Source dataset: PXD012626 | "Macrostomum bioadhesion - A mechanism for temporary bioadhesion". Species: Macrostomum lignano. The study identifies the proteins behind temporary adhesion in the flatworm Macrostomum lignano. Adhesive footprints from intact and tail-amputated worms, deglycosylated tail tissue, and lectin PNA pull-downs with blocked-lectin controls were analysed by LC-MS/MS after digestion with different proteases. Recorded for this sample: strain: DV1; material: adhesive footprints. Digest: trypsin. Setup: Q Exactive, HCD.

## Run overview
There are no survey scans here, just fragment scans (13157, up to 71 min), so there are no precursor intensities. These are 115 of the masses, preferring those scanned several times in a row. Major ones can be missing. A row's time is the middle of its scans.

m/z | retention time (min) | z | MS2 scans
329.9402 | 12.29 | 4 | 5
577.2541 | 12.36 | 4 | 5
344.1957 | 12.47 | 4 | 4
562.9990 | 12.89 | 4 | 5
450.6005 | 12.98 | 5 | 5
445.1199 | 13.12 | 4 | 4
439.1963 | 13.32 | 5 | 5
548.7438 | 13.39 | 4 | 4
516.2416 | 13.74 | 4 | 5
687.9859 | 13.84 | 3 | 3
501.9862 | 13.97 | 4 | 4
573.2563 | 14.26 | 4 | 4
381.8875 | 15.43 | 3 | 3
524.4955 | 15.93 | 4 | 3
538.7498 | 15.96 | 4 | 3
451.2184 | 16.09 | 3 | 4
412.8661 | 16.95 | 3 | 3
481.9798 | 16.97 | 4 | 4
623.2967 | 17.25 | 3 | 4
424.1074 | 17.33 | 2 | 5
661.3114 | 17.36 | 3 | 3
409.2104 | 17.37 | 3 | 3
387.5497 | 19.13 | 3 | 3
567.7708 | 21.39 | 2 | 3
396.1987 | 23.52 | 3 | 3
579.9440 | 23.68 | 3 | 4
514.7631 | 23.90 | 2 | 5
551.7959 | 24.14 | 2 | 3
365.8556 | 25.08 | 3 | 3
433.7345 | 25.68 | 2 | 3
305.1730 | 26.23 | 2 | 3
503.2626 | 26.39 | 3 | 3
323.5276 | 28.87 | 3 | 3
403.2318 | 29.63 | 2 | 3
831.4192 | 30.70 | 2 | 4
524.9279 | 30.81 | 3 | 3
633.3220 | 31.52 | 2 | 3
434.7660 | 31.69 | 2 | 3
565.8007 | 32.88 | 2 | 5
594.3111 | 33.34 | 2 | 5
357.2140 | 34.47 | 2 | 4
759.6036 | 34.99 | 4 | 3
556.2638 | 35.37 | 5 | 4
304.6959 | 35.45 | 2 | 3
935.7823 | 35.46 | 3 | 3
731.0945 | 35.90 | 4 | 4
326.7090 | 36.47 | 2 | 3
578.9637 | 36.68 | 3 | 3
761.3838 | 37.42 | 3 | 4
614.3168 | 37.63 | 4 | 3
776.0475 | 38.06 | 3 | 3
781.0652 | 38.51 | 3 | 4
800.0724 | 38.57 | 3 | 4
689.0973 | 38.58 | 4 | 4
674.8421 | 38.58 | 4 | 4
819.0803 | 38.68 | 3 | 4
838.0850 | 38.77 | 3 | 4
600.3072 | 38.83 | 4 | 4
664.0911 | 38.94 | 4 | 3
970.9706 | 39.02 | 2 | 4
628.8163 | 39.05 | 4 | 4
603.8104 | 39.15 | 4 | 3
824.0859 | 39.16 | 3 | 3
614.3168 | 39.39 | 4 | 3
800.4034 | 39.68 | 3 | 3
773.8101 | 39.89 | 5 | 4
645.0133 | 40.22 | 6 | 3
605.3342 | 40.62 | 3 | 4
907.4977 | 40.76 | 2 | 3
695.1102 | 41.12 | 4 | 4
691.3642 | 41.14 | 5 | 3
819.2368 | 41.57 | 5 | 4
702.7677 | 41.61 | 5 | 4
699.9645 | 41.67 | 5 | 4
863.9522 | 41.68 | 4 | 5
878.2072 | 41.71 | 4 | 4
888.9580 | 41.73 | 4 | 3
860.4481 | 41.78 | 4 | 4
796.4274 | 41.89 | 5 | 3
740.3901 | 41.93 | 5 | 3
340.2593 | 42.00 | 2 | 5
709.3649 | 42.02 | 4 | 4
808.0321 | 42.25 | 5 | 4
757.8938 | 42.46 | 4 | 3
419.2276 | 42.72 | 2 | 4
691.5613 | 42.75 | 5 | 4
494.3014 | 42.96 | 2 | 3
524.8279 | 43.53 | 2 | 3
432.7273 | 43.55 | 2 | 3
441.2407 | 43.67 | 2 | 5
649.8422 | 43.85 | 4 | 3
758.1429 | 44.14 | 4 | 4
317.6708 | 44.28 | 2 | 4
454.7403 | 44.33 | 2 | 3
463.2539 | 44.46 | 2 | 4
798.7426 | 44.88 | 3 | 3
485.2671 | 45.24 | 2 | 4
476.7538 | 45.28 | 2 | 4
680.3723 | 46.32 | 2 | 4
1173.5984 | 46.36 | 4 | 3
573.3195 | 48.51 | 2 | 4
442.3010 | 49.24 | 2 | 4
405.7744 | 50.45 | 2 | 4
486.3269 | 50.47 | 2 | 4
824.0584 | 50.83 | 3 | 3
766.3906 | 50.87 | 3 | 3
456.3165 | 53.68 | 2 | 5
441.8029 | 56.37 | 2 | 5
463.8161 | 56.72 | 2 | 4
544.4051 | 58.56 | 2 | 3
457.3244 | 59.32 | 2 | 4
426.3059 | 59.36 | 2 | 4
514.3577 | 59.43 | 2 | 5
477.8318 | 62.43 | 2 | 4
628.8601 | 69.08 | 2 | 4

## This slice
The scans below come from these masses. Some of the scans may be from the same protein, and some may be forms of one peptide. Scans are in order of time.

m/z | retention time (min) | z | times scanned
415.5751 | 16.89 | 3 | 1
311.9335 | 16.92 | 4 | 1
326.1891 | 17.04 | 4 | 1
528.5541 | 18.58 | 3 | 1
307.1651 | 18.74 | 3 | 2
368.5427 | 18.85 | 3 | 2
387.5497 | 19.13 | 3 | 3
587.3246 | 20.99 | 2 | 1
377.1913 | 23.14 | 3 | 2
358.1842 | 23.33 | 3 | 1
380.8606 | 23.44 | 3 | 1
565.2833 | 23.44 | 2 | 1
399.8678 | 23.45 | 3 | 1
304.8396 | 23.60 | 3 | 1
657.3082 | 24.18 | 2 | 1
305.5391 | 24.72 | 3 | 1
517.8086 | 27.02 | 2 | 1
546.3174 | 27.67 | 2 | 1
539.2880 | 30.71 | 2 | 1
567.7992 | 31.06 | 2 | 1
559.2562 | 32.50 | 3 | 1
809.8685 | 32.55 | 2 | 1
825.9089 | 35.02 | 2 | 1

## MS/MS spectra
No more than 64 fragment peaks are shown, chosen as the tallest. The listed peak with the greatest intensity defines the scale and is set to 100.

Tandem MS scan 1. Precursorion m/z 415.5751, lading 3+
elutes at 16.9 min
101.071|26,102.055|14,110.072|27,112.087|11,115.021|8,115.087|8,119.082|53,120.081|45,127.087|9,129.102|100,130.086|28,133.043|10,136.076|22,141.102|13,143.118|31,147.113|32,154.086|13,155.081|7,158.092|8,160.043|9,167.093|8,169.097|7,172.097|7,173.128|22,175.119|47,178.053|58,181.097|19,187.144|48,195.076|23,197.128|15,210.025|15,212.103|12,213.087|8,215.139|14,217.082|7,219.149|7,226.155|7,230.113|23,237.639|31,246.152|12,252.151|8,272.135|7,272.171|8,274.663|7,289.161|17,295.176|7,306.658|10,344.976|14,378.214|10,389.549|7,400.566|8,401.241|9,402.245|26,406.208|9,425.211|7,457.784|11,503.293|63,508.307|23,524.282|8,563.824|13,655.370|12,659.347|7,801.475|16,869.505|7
Peptide call: TQTIIRPC(cam)KK, probability 0.90
Protein: VWFA domain-containing protein (A0A1I8JFZ9)
Peaks accounted for: 129.102 y1-H2O; 147.113 y1; 130.086 y1-NH3; 101.071 imm. Q; 508.307 y8^2+; 230.113 b2; 801.475 y6; 563.824 y9-NH3^2+; 212.103 b2-H2O; 457.784 y7^2+; 112.087 imm. R-NH3; 133.043 imm. C(cam); 401.241 y6^2+; 213.087 b2-NH3

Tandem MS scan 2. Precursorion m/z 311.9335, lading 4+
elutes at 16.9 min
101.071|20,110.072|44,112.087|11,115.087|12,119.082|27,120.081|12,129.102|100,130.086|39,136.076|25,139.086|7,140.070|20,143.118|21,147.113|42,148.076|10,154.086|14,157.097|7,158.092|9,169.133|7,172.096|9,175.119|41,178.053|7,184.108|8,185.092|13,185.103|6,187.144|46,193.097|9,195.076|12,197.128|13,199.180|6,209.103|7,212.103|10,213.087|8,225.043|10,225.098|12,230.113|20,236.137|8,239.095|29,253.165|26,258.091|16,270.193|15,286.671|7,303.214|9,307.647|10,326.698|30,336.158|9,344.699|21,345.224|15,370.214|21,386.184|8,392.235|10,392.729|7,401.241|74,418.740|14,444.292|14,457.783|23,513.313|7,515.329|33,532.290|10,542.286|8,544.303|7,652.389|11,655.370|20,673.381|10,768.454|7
The same neutral mass as scan 1, in a different charge state and at about the same time. The peaks in common include that scan's b2, y1, y6^2+ and y7^2+.
Peptide call: TQTIIRPC(cam)KK, probability 0.99
Protein: VWFA domain-containing protein (A0A1I8JFZ9)
Peaks accounted for: 129.102 y1-H2O; 401.241 y6^2+; 147.113 y1; 130.086 y1-NH3; 457.783 y7^2+; 344.699 y5^2+; 101.071 imm. Q; 230.113 b2; 112.087 imm. R-NH3; 532.290 y4; 212.103 b2-H2O; 386.184 internal PC(cam)K; 213.087 b2-NH3; 542.286 internal RPC(cam)K; 286.671 y9^4+; 392.729 y6-NH3^2+

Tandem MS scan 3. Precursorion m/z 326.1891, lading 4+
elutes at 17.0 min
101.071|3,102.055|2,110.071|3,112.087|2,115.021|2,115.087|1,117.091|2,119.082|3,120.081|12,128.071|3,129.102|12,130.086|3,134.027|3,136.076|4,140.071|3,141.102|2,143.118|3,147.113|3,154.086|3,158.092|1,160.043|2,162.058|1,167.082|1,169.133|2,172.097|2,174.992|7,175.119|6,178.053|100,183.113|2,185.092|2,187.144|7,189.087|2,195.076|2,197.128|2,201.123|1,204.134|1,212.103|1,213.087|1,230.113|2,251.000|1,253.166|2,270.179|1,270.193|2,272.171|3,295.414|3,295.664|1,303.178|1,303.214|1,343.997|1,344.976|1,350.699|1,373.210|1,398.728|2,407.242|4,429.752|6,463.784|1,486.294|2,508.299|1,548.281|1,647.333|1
Peptide call: TQTIIRPC(cam)K(cam)K, probability 0.40 / something else, probability 0.60
Protein: VWFA domain-containing protein (A0A1I8JFZ9), if the peptide is right
Peaks accounted for: 129.102 y1-H2O; 429.752 y6^2+; 101.071 imm. Q; 130.086 y1-NH3; 147.113 y1; 230.113 b2; 486.294 y7^2+; 112.087 imm. R-NH3; 212.103 b2-H2O; 373.210 y5^2+; 213.087 b2-NH3

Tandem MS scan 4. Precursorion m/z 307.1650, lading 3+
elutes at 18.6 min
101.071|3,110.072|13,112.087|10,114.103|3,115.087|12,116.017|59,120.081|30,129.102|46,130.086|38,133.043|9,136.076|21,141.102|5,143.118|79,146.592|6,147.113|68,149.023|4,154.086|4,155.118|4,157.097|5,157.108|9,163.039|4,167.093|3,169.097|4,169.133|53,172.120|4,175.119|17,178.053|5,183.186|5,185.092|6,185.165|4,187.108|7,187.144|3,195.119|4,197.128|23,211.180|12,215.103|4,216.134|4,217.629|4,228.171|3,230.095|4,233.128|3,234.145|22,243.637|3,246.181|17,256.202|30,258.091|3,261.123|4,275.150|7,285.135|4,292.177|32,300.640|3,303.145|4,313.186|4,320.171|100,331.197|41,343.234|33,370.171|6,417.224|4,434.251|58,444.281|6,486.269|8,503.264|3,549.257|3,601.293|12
Peptide call: RYPC(cam)PVK, probability 0.99
Protein: VWFA domain-containing protein (A0A1I8JFZ9)
Peaks accounted for: 320.171 b2; 147.113 y1; 129.102 y1-H2O; 130.086 y1-NH3; 343.234 y3; 292.177 a2; 136.076 imm. Y; 246.181 y2; 112.087 imm. R-NH3; 133.043 imm. C(cam); 417.224 b3; 303.145 b2-NH3; 172.120 y3^2+; 228.171 y2-H2O; 503.264 y4

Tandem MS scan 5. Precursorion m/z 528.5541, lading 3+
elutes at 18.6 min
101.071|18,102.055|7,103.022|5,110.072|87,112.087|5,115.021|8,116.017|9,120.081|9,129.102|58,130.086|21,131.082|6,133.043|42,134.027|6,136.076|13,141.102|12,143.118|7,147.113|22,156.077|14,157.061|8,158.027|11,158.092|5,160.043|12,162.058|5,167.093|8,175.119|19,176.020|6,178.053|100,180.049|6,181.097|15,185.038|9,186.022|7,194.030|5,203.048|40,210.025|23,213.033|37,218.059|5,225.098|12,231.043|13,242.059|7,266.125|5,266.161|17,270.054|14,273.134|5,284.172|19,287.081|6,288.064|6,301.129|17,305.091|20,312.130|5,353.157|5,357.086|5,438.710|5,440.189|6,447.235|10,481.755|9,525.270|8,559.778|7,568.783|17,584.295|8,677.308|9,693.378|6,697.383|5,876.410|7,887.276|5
Peptide call: C(pyrocam)SGC(cam)SSHQIHYHK, probability 0.75 / something else, probability 0.25
Protein: VWFA domain-containing protein (A0A1I8JFZ9), if the peptide is right
Peaks accounted for: 110.072 imm. H; 129.102 y1-H2O; 133.043 imm. C(cam); 203.048 a2; 213.033 b2-H2O; 147.113 y1; 130.086 y1-NH3; 305.091 internal SGC(cam); 284.172 y2; 101.071 imm. Q; 568.783 y9^2+; 266.161 y2-H2O; 270.054 b3-H2O; 231.043 b2; 136.076 imm. Y; 447.235 y3; 116.017 a1; 677.308 y11^2+; 481.755 y7^2+; 584.295 y4; 525.270 y8^2+; 559.778 y9-H2O^2+; 440.189 internal SSHQ; 288.064 b3; 287.081 internal SGC(cam)-H2O; 312.130 internal SSH; 887.276 b8; 697.383 y5; 353.157 internal SHQ

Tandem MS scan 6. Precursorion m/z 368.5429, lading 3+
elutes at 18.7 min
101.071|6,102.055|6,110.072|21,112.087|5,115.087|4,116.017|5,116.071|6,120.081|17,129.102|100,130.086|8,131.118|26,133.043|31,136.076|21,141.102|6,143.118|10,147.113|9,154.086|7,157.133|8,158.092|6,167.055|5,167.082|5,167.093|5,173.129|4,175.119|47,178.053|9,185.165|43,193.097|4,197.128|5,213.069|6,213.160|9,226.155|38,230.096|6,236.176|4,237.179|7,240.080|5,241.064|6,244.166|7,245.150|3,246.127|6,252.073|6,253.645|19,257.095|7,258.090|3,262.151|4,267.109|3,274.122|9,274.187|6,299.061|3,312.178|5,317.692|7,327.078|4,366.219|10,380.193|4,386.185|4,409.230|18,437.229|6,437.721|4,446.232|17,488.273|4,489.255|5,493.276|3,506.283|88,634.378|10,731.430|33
Peptide call: VLC(cam)PKPPHR, probability 0.99
Protein: VWFA domain-containing protein (A0A1I8JFZ9)
Peaks accounted for: 506.283 y4; 175.119 y1; 185.165 a2; 226.155 internal PK; 731.430 y6; 133.043 imm. C(cam); 110.072 imm. H; 253.645 y4^2+; 409.230 y3; 446.232 y7^2+; 366.219 y6^2+; 634.378 y5; 274.122 internal LC(cam); 213.160 b2; 317.692 y5^2+; 246.127 internal LC(cam)-CO; 158.092 y1-NH3; 230.096 internal C(cam)P-CO; 312.178 y2; 489.255 y4-NH3; 112.087 imm. R-NH3; 386.185 internal C(cam)PK; 488.273 y4-H2O; 437.721 y7-NH3^2+; 258.090 internal C(cam)P

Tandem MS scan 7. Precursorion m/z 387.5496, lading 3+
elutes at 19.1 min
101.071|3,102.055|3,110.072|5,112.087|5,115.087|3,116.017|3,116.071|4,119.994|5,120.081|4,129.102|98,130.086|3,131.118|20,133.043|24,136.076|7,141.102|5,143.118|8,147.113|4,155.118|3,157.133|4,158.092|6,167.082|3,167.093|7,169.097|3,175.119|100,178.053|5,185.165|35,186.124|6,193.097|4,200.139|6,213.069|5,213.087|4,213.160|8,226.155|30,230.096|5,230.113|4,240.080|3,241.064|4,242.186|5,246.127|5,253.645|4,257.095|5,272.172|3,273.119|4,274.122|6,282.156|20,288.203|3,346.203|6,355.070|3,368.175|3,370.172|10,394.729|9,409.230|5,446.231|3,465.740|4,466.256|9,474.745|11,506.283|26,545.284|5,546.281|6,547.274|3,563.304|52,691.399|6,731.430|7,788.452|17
Relative to scan 6, this peptide measures about 57.02 Da heavier. Recurring here: scan 6's b2 and y1. Shifted by that mass, divided by the ion's charge: scan 6's y3 to 466.256, y4 to 563.304, y4^2+ to 282.156, y5 to 691.399, y5^2+ to 346.203.
Peptide call: VLC(cam)PKPPH(cam)R, probability 0.70 / something else, probability 0.30
Protein: VWFA domain-containing protein (A0A1I8JFZ9), if the peptide is right
Peaks accounted for: 175.119 y1; 563.304 y4; 185.165 a2; 226.155 internal PK; 133.043 imm. C(cam); 282.156 y4^2+; 788.452 y6; 474.745 y7^2+; 394.729 y6^2+; 466.256 y3; 213.160 b2; 274.122 internal LC(cam); 158.092 y1-NH3; 691.399 y5; 546.281 y4-NH3; 346.203 y5^2+; 110.072 imm. H; 246.127 internal LC(cam)-CO; 112.087 imm. R-NH3

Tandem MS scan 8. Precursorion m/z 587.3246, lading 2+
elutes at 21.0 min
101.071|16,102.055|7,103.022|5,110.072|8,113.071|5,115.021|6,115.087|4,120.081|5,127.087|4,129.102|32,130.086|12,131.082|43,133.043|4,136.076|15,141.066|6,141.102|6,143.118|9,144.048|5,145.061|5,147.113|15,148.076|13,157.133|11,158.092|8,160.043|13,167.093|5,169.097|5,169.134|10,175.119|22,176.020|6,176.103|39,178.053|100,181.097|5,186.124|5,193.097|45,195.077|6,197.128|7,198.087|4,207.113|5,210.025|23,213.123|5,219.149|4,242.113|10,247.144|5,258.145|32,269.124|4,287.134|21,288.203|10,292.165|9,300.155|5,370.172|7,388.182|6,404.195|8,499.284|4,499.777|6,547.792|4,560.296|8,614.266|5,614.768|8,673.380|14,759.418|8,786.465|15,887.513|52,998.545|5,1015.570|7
Peptide call: (cam)-TQTIIRPC(cam)K, probability 0.80 / something else, probability 0.20
Protein: VWFA domain-containing protein (A0A1I8JFZ9), if the peptide is right
Peaks accounted for: 887.513 y7; 131.082 a1; 129.102 y1-H2O; 287.134 b2; 101.071 imm. Q; 147.113 y1; 786.465 y6; 673.380 y5; 130.086 y1-NH3; 404.195 y3; 560.296 y4; 1015.570 y8; 370.172 b3-H2O; 499.777 y8-NH3^2+; 388.182 b3; 998.545 y8-NH3; 133.043 imm. C(cam); 269.124 b2-H2O; 499.284 y8-H2O^2+

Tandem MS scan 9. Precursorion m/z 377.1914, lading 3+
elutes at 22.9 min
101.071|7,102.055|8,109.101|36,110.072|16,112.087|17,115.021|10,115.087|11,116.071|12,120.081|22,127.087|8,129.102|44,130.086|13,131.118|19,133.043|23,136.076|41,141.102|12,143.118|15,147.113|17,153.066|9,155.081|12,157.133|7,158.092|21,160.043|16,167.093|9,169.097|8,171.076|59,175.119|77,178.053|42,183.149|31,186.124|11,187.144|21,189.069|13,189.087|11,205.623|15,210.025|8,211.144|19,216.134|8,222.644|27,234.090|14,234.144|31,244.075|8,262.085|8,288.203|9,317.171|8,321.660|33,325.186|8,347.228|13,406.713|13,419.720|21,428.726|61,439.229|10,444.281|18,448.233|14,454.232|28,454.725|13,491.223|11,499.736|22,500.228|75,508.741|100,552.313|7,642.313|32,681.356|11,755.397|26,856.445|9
Peptide call: IC(cam)TLH(cam)C(cam)IR, probability 0.90
Protein: VWFA domain-containing protein (A0A1I8JFZ9)
Peaks accounted for: 508.741 y7^2+; 175.119 y1; 500.228 y7-NH3^2+; 428.726 y6^2+; 321.660 y4^2+; 642.313 y4; 755.397 y5; 133.043 imm. C(cam); 499.736 y7-H2O^2+; 158.092 y1-NH3; 419.720 y6-H2O^2+; 112.087 imm. R-NH3; 110.072 imm. H; 448.233 y3; 288.203 y2; 856.445 y6

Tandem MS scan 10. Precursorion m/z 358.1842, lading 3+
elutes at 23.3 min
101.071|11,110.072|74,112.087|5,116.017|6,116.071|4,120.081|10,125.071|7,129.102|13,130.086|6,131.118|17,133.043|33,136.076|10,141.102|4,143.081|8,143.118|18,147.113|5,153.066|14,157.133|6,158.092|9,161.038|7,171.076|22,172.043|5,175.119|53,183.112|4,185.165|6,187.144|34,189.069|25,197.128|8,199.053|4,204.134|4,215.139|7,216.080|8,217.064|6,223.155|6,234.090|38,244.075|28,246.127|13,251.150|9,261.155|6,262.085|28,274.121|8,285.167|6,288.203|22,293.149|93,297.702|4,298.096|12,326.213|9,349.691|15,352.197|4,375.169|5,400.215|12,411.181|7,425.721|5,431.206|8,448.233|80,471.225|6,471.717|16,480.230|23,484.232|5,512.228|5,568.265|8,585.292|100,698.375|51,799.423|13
Relative to scan 9, this peptide measures about 57.02 Da lighter. Shared peaks include that scan's y1, y2 and y3. Moved by the same mass, divided by the ion's charge: scan 9's y4 to 585.292, y4^2+ to 293.149, y5 to 698.375, y6 to 799.423, y6^2+ to 400.215.
Peptide call: IC(cam)TLHC(cam)IR, probability 0.99
Protein: VWFA domain-containing protein (A0A1I8JFZ9)
Peaks accounted for: 585.292 y4; 293.149 y4^2+; 448.233 y3; 110.072 imm. H; 175.119 y1; 698.375 y5; 234.090 internal C(cam)T-CO; 187.144 internal TL-CO; 133.043 imm. C(cam); 244.075 internal C(cam)T-H2O; 262.085 internal C(cam)T; 480.230 y7^2+; 288.203 y2; 471.717 y7-NH3^2+; 349.691 y5^2+; 246.127 a2; 799.423 y6; 400.215 y6^2+; 298.096 internal HC(cam); 251.150 internal LH; 158.092 y1-NH3; 274.121 b2; 197.128 internal TL-H2O; 568.265 y4-NH3; 431.206 y3-NH3; 411.181 internal LHC(cam); 215.139 internal TL; 471.225 y7-H2O^2+; 223.155 internal LH-CO; 112.087 imm. R-NH3; 375.169 b3; 512.228 internal C(cam)TLH; 352.197 internal TLH

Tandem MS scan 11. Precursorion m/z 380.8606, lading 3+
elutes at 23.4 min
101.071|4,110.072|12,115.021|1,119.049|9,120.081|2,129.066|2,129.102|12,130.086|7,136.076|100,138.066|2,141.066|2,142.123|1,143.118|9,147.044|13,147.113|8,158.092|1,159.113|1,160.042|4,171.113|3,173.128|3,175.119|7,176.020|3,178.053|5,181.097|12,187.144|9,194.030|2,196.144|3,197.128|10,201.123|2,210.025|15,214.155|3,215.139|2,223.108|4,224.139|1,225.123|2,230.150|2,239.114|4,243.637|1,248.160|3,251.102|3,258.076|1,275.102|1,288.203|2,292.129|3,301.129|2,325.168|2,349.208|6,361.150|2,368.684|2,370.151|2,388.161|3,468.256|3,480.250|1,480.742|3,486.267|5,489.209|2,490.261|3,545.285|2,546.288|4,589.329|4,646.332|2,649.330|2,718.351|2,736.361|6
Peptide call: YQLSYHTTK, probability 0.99
Protein: VWFA domain-containing protein (A0A1I8JFZ9)
Peaks accounted for: 136.076 imm. Y; 110.072 imm. H; 129.102 y1-H2O; 147.113 y1; 130.086 y1-NH3; 736.361 y6; 349.208 y3; 486.267 y4; 223.108 internal SY-CO; 239.114 internal HT; 101.071 imm. Q; 248.160 y2; 468.256 y4-H2O; 251.102 internal SY; 388.161 internal SYH; 173.128 internal LS-CO; 480.742 y8-NH3^2+; 292.129 b2; 368.684 y6^2+; 301.129 internal YH; 718.351 y6-H2O; 649.330 y5; 201.123 internal LS; 489.209 internal SYHT; 325.168 y5^2+; 370.151 internal SYH-H2O; 230.150 y2-H2O; 480.250 y8-H2O^2+; 275.102 b2-NH3; 243.637 y4^2+

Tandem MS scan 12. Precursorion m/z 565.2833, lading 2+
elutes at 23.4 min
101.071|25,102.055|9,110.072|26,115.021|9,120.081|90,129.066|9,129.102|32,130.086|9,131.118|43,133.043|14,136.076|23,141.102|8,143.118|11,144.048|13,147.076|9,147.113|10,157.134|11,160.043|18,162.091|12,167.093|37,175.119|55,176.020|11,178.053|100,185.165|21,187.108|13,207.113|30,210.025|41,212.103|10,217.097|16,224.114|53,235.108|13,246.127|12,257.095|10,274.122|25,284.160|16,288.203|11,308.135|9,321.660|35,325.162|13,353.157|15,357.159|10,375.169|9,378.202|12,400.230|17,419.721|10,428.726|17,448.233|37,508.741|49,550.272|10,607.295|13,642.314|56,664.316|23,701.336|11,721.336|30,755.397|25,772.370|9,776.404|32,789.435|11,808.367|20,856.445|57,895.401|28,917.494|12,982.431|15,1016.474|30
The same neutral mass as scan 9, in a different charge state. The peaks in common include scan 9's y2, y3, y4, y4^2+, y5, y6, y6^2+ and y7^2+.
Peptide call: IC(cam)TLH(cam)C(cam)IR, probability 0.90
Protein: VWFA domain-containing protein (A0A1I8JFZ9)
Peaks accounted for: 856.445 y6; 642.314 y4; 175.119 y1; 508.741 y7^2+; 448.233 y3; 321.660 y4^2+; 1016.474 y7; 110.072 imm. H; 274.122 b2; 755.397 y5; 428.726 y6^2+; 133.043 imm. C(cam); 246.127 a2; 378.202 y5^2+; 288.203 y2; 357.159 b3-H2O; 419.721 y6-H2O^2+; 375.169 b3

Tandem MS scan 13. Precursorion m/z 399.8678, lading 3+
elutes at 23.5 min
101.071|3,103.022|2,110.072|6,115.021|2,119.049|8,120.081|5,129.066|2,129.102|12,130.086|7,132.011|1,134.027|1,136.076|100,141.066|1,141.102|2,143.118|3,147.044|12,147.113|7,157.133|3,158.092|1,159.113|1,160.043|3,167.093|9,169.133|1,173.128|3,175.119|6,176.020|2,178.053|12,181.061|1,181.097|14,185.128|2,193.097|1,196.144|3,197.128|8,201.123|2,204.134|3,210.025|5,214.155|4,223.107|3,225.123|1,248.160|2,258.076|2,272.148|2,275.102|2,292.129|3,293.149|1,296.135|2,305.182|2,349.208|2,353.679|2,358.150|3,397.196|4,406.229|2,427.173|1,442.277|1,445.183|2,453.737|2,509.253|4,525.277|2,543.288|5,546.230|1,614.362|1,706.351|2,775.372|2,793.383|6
Against scan 11, this peptide measures about 57.02 Da heavier. Recurring here: scan 11's b2, y1, y2 and y3. Shifted by that mass, divided by the ion's charge: scan 11's y4 to 543.288, y4^2+ to 272.148, y5 to 706.351, y5^2+ to 353.679, y6 to 793.383.
Peptide call: YQLSYH(cam)TTK, probability 0.70 / something else, probability 0.30
Protein: VWFA domain-containing protein (A0A1I8JFZ9), if the peptide is right
Peaks accounted for: 136.076 imm. Y; 129.102 y1-H2O; 130.086 y1-NH3; 147.113 y1; 793.383 y6; 110.072 imm. H; 543.288 y4; 397.196 y6^2+; 509.253 y8-NH3^2+; 101.071 imm. Q; 173.128 internal LS-CO; 292.129 b2; 358.150 internal YH(cam); 349.208 y3; 525.277 y4-H2O; 296.135 internal H(cam)T; 706.351 y5; 275.102 b2-NH3; 248.160 y2; 445.183 internal SYH(cam); 353.679 y5^2+; 453.737 y7^2+; 201.123 internal LS; 775.372 y6-H2O; 272.148 y4^2+; 546.230 internal SYH(cam)T; 427.173 internal SYH(cam)-H2O

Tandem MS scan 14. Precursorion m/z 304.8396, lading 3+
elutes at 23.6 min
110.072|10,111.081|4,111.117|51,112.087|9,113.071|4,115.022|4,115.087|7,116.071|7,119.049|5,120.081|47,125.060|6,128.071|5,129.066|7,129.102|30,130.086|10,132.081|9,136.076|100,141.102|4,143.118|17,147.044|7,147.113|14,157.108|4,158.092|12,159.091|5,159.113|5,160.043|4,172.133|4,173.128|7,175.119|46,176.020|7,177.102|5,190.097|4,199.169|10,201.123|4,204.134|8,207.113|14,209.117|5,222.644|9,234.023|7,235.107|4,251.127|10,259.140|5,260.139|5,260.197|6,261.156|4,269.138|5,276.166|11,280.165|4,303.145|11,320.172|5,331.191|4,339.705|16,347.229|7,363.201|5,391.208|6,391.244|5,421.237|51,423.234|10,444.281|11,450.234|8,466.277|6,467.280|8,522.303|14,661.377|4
Peptide call: AYRVFTR, probability 0.95
Protein: VWFA domain-containing protein (A0A1I8JFZ9)
Peaks accounted for: 136.076 imm. Y; 421.237 y6^2+; 120.081 imm. F; 175.119 y1; 339.705 y5^2+; 522.303 y4; 207.113 a2; 158.092 y1-NH3; 276.166 y2; 423.234 y3; 112.087 imm. R-NH3; 391.208 b3; 320.172 internal YR; 259.140 y2-NH3; 331.191 y5-NH3^2+; 661.377 y5-NH3; 157.108 y1-H2O; 235.107 b2

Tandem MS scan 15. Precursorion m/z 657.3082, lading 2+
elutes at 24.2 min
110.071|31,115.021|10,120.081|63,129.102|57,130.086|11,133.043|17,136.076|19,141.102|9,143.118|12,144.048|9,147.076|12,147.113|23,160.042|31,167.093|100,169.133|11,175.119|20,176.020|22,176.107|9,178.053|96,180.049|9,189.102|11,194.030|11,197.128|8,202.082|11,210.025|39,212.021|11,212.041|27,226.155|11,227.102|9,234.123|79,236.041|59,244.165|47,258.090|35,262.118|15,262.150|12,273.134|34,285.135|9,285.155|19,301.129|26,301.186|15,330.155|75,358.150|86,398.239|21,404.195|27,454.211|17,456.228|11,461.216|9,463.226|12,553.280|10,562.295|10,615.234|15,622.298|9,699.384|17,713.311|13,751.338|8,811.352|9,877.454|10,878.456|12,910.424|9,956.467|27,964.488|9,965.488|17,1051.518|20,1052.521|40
Peptide call: H(cam)YPC(cam)PVVC(cam)PK, probability 0.45 / (cam)-HYPC(cam)PVVC(cam)PK, probability 0.25 / something else, probability 0.30
Protein: VWFA domain-containing protein (A0A1I8JFZ9), if the peptide is right
Fragments explained for the first candidate: 167.093 a1; 358.150 b2; 330.155 a2; 129.102 y1-H2O; 244.165 y2; 110.071 imm. H; 404.195 y3; 956.467 y8; 147.113 y1; 136.076 imm. Y; 699.384 y6; 454.211 internal PC(cam)PV; 133.043 imm. C(cam); 615.234 b4; 713.311 internal PC(cam)PVVC(cam); 226.155 y2-H2O; 456.228 internal C(cam)PVV; 130.086 y1-NH3; 553.280 internal PC(cam)PVV; 811.352 b6; 910.424 b7

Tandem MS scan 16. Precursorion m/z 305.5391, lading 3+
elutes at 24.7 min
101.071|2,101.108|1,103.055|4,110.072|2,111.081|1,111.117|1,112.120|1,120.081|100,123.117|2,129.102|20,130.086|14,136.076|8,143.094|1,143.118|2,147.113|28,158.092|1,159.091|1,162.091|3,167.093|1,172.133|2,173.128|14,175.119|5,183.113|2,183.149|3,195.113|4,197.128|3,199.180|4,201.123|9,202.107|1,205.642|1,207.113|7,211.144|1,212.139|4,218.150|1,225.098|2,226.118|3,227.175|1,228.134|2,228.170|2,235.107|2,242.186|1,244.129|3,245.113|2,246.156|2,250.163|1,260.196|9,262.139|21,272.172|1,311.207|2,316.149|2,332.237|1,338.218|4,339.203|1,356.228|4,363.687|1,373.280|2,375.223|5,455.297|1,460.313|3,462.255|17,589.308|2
Peptide call: KVQVSIIK, probability 0.99
Protein: VWFA domain-containing protein (A0A1I8JFZ9)
Peaks accounted for: 147.113 y1; 129.102 y1-H2O; 130.086 y1-NH3; 260.196 y2; 356.228 b3; 338.218 b3-H2O; 460.313 y4; 101.071 imm. Q; 228.170 b2; 373.280 y3; 101.108 a1; 339.203 b3-NH3; 455.297 b4; 242.186 y2-H2O; 211.144 b2-NH3

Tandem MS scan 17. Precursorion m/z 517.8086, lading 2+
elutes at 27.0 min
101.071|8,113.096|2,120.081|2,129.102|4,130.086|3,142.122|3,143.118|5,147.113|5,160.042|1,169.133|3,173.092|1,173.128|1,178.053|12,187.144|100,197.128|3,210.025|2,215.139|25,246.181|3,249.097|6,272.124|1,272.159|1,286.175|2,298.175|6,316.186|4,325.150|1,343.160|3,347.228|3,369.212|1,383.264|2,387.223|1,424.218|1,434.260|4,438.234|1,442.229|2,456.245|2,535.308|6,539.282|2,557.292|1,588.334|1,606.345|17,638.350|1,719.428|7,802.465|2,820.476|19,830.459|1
Peptide call: TLTIATSTVK, probability 0.99
Protein: VWFA domain-containing protein (A0A1I8JFZ9)
Peaks accounted for: 187.144 a2; 215.139 b2; 820.476 y8; 606.345 y6; 719.428 y7; 298.175 b3-H2O; 535.308 y5; 147.113 y1; 316.186 b3; 129.102 y1-H2O; 434.260 y4; 347.228 y3; 246.181 y2; 130.086 y1-NH3; 197.128 b2-H2O; 286.175 internal TIA; 802.465 y8-H2O; 173.092 internal AT; 588.334 y6-H2O; 387.223 internal TIAT

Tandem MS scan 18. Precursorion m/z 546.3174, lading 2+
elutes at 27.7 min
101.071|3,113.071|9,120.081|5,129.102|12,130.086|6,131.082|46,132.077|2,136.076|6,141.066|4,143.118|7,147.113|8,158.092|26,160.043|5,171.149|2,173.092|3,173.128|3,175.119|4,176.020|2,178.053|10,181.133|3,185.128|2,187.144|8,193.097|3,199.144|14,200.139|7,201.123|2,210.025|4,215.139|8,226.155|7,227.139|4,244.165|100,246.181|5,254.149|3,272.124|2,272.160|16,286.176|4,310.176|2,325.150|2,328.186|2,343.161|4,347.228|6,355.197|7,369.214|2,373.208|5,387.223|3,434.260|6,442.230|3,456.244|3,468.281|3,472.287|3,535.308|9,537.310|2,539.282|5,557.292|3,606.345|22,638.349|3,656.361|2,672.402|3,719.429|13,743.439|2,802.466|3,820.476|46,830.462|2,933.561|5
Compared with scan 17, the neutral mass is about 57.02 Da heavier. Recurring here: that scan's y1, y2, y3, y4, y5, y6, y7 and y8. Moved by the same mass: scan 17's b2 to 272.160, b3 to 373.208.
Peptide call: (cam)-TLTIATSTVK, probability 0.75 / something else, probability 0.25
Protein: VWFA domain-containing protein (A0A1I8JFZ9), if the peptide is right
Peaks accounted for: 244.165 a2; 820.476 y8; 131.082 a1; 606.345 y6; 272.160 b2; 719.429 y7; 129.102 y1-H2O; 535.308 y5; 147.113 y1; 187.144 internal LT-CO; 215.139 internal LT; 355.197 b3-H2O; 434.260 y4; 347.228 y3; 130.086 y1-NH3; 933.561 y9; 246.181 y2; 373.208 b3; 286.176 internal TIA; 173.128 internal TV-CO; 802.466 y8-H2O; 254.149 b2-H2O; 387.223 internal TIAT; 468.281 b4-H2O; 173.092 internal AT; 185.128 internal IA; 201.123 internal TV; 537.310 p-H2O^2+

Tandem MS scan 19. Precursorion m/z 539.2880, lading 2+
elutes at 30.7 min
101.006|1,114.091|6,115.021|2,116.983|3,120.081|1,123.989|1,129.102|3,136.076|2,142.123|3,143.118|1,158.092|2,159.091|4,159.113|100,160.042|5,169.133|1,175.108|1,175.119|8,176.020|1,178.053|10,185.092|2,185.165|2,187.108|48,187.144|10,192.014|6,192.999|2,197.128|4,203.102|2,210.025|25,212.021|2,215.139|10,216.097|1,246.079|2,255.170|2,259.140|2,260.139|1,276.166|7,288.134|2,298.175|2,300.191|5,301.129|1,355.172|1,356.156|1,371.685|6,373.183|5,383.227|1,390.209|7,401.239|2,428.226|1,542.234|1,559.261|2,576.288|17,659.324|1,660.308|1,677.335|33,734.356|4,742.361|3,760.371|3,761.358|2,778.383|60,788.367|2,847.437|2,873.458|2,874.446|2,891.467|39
Peptide call: SVITTWNTR, probability 0.99
Protein: VWFA domain-containing protein (A0A1I8JFZ9)
Peaks accounted for: 159.113 a2; 778.383 y6; 187.108 b2; 891.467 y7; 677.335 y5; 576.288 y4; 187.144 internal IT-CO; 215.139 internal IT; 175.119 y1; 276.166 y2; 390.209 y3; 300.191 b3; 373.183 y3-NH3; 159.091 imm. W; 197.128 internal IT-H2O; 760.371 y6-H2O; 873.458 y7-H2O; 185.092 internal TT-H2O; 288.134 internal TW; 559.261 y4-NH3; 761.358 y6-NH3; 874.446 y7-NH3; 158.092 y1-NH3; 203.102 internal TT; 259.140 y2-NH3; 401.239 b4; 216.097 internal NT; 383.227 b4-H2O; 301.129 internal WN; 260.139 internal TW-CO; 175.108 internal TT-CO; 659.324 y5-H2O; 660.308 y5-NH3

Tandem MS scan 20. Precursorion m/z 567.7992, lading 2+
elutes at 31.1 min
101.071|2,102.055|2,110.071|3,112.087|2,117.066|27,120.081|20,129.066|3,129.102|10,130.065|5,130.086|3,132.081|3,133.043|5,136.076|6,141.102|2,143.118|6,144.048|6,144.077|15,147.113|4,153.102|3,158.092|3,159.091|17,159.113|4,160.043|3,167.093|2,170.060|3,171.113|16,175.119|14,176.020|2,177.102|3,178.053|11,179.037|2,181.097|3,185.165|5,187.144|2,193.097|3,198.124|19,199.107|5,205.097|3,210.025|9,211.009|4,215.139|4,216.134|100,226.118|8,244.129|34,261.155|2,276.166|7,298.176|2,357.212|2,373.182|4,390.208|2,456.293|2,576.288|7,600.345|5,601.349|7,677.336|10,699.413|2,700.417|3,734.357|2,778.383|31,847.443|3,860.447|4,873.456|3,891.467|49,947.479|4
Against scan 19, the neutral mass is about 57.02 Da heavier. Recurring here: scan 19's y1, y2, y3, y4, y5, y6 and y7. Shifted by that mass: scan 19's b2 to 244.129, b3 to 357.212.
Peptide call: (cam)-SVITTWNTR, probability 0.60 / something else, probability 0.40
Protein: VWFA domain-containing protein (A0A1I8JFZ9), if the peptide is right
Peaks accounted for: 216.134 a2; 891.467 y7; 244.129 b2; 778.383 y6; 117.066 a1; 159.091 imm. W; 175.119 y1; 677.336 y5; 226.118 b2-H2O; 276.166 y2; 576.288 y4; 215.139 internal IT; 373.182 y3-NH3; 158.092 y1-NH3; 873.456 y7-H2O; 390.208 y3; 112.087 imm. R-NH3; 187.144 internal IT-CO; 357.212 b3

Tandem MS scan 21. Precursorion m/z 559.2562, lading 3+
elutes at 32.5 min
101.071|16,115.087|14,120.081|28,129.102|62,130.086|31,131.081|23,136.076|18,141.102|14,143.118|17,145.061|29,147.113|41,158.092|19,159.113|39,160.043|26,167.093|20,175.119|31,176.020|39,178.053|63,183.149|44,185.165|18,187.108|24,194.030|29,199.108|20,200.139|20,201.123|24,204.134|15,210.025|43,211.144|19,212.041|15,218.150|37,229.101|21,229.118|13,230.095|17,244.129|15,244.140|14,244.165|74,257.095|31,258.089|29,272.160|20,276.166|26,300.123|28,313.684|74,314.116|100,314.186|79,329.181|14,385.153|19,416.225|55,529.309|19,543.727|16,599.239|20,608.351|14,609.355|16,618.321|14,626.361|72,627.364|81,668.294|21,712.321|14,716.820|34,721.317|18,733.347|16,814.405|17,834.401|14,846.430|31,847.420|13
Peptide call: SGVPC(cam)FH(cam)IVC(cam)DEAK, probability 0.75 / something else, probability 0.25
Protein: VWFA domain-containing protein (A0A1I8JFZ9), if the peptide is right
Peaks accounted for: 129.102 y1-H2O; 147.113 y1; 218.150 y2; 716.820 y11^2+; 130.086 y1-NH3; 145.061 b2; 120.081 imm. F; 201.123 y2-NH3; 668.294 y10^2+; 200.139 y2-H2O; 721.317 y6; 244.129 b3; 834.401 y7; 329.181 y3-H2O

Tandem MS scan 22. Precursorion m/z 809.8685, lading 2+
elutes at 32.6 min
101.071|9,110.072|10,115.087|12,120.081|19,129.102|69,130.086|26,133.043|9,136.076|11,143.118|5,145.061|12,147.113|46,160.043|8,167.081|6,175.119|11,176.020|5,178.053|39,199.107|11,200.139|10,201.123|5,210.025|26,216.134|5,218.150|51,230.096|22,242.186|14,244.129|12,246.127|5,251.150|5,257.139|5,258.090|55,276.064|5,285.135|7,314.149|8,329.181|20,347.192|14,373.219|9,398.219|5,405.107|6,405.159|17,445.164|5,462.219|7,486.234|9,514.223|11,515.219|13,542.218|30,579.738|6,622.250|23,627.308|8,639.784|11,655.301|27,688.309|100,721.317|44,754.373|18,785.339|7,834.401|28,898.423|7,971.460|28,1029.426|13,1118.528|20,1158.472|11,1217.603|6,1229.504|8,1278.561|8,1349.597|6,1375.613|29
Peptide call: SGVPC(cam)FHIVC(cam)DEAK, probability 0.99
Protein: VWFA domain-containing protein (A0A1I8JFZ9)
Peaks accounted for: 688.309 y11^2+; 129.102 y1-H2O; 258.090 internal PC(cam); 218.150 y2; 147.113 y1; 721.317 y6; 542.218 internal PC(cam)FH; 1375.613 y11; 971.460 y8; 834.401 y7; 655.301 internal PC(cam)FHI; 130.086 y1-NH3; 622.250 y5; 230.096 internal PC(cam)-CO; 329.181 y3-H2O; 1118.528 y9; 120.081 imm. F; 754.373 internal PC(cam)FHIV; 405.159 internal PC(cam)F; 347.192 y3; 145.061 b2; 244.129 b3; 639.784 y10^2+; 110.072 imm. H; 200.139 y2-H2O; 486.234 y8^2+; 133.043 imm. C(cam); 1278.561 y10; 462.219 y4; 285.135 internal FH; 785.339 b7; 898.423 b8; 405.107 internal C(cam)DE; 216.134 a3; 445.164 internal C(cam)FH; 251.150 internal HI; 257.139 internal FH-CO; 276.064 internal C(cam)D; 398.219 internal FHI; 201.123 y2-NH3

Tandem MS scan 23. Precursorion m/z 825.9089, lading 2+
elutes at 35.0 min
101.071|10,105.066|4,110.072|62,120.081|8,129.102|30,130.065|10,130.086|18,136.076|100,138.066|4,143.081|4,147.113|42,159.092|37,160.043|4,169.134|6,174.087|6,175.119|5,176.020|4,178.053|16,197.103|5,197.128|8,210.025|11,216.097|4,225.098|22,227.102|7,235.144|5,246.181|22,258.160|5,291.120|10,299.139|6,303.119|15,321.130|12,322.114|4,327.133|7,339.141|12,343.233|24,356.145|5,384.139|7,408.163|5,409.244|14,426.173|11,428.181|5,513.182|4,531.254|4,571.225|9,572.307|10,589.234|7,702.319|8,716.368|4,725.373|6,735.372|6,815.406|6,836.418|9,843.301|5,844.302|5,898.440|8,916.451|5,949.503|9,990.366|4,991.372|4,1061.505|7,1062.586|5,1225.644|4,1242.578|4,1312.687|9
Peptide call: NSHSYIITYYYVK, probability 0.99
Protein: VWFA domain-containing protein (A0A1I8JFZ9)
Peaks accounted for: 136.076 imm. Y; 110.072 imm. H; 147.113 y1; 129.102 y1-H2O; 246.181 y2; 225.098 internal SH; 130.086 y1-NH3; 409.244 y3; 321.130 b3-H2O; 339.141 b3; 426.173 b4; 572.307 y4; 836.418 y6; 571.225 b5-H2O; 1312.687 y10; 949.503 y7; 702.319 b6; 898.440 b8-H2O; 1061.505 b9-H2O; 327.133 internal YY; 589.234 b5; 725.373 y11^2+; 815.406 b7; 299.139 internal YY-CO; 174.087 a2; 735.372 y5; 1062.586 y8; 408.163 b4-H2O; 916.451 b8; 428.181 internal TYY; 197.103 internal SH-CO; 716.368 y11-H2O^2+; 1242.578 b10; 1225.644 y9; 531.254 b9-H2O^2+; 322.114 b3-NH3

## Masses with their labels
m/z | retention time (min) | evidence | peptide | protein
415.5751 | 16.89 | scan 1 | TQTIIRPC(cam)KK | VWFA domain-containing protein (A0A1I8JFZ9)
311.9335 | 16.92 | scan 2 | TQTIIRPC(cam)KK | VWFA domain-containing protein (A0A1I8JFZ9)
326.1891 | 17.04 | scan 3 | TQTIIRPC(cam)K(cam)K (only a guess) | VWFA domain-containing protein (A0A1I8JFZ9), if the peptide is right
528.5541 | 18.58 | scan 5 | C(pyrocam)SGC(cam)SSHQIHYHK (uncertain) | VWFA domain-containing protein (A0A1I8JFZ9), if the peptide is right
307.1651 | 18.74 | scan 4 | RYPC(cam)PVK | VWFA domain-containing protein (A0A1I8JFZ9)
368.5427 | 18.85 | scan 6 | VLC(cam)PKPPHR | VWFA domain-containing protein (A0A1I8JFZ9)
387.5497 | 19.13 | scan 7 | VLC(cam)PKPPH(cam)R (uncertain) | VWFA domain-containing protein (A0A1I8JFZ9), if the peptide is right
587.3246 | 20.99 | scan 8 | (cam)-TQTIIRPC(cam)K (uncertain) | VWFA domain-containing protein (A0A1I8JFZ9), if the peptide is right
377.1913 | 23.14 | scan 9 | IC(cam)TLH(cam)C(cam)IR | VWFA domain-containing protein (A0A1I8JFZ9)
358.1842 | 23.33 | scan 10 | IC(cam)TLHC(cam)IR | VWFA domain-containing protein (A0A1I8JFZ9)
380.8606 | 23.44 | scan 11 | YQLSYHTTK | VWFA domain-containing protein (A0A1I8JFZ9)
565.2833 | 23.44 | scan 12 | IC(cam)TLH(cam)C(cam)IR | VWFA domain-containing protein (A0A1I8JFZ9)
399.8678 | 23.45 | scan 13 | YQLSYH(cam)TTK (uncertain) | VWFA domain-containing protein (A0A1I8JFZ9), if the peptide is right
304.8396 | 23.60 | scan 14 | AYRVFTR | VWFA domain-containing protein (A0A1I8JFZ9)
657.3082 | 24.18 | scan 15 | H(cam)YPC(cam)PVVC(cam)PK (only a guess) | VWFA domain-containing protein (A0A1I8JFZ9), if the peptide is right
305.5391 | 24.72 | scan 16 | KVQVSIIK | VWFA domain-containing protein (A0A1I8JFZ9)
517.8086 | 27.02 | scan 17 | TLTIATSTVK | VWFA domain-containing protein (A0A1I8JFZ9)
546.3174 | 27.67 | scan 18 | (cam)-TLTIATSTVK (uncertain) | VWFA domain-containing protein (A0A1I8JFZ9), if the peptide is right
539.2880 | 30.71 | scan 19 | SVITTWNTR | VWFA domain-containing protein (A0A1I8JFZ9)
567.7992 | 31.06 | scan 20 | (cam)-SVITTWNTR (uncertain) | VWFA domain-containing protein (A0A1I8JFZ9), if the peptide is right
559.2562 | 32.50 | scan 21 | SGVPC(cam)FH(cam)IVC(cam)DEAK (uncertain) | VWFA domain-containing protein (A0A1I8JFZ9), if the peptide is right
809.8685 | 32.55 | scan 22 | SGVPC(cam)FHIVC(cam)DEAK | VWFA domain-containing protein (A0A1I8JFZ9)
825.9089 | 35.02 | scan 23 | NSHSYIITYYYVK | VWFA domain-containing protein (A0A1I8JFZ9)

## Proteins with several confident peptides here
- Scans 1, 2, 4, 6, 9, 10, 11, 12, 14, 16, 17, 19, 22 and 23: 11 peptides of VWFA domain-containing protein (A0A1I8JFZ9). These scans cover residues 784-790, 912-918, 922-931, 1077-1090, 1105-1113, 1153-1162, 1169-1176, 1183-1191, 1206-1218, 1257-1265 and 1343-1350 of its 5061 residues. Scans 3, 5, 7, 8, 13, 15, 18, 20 and 21 may belong here too.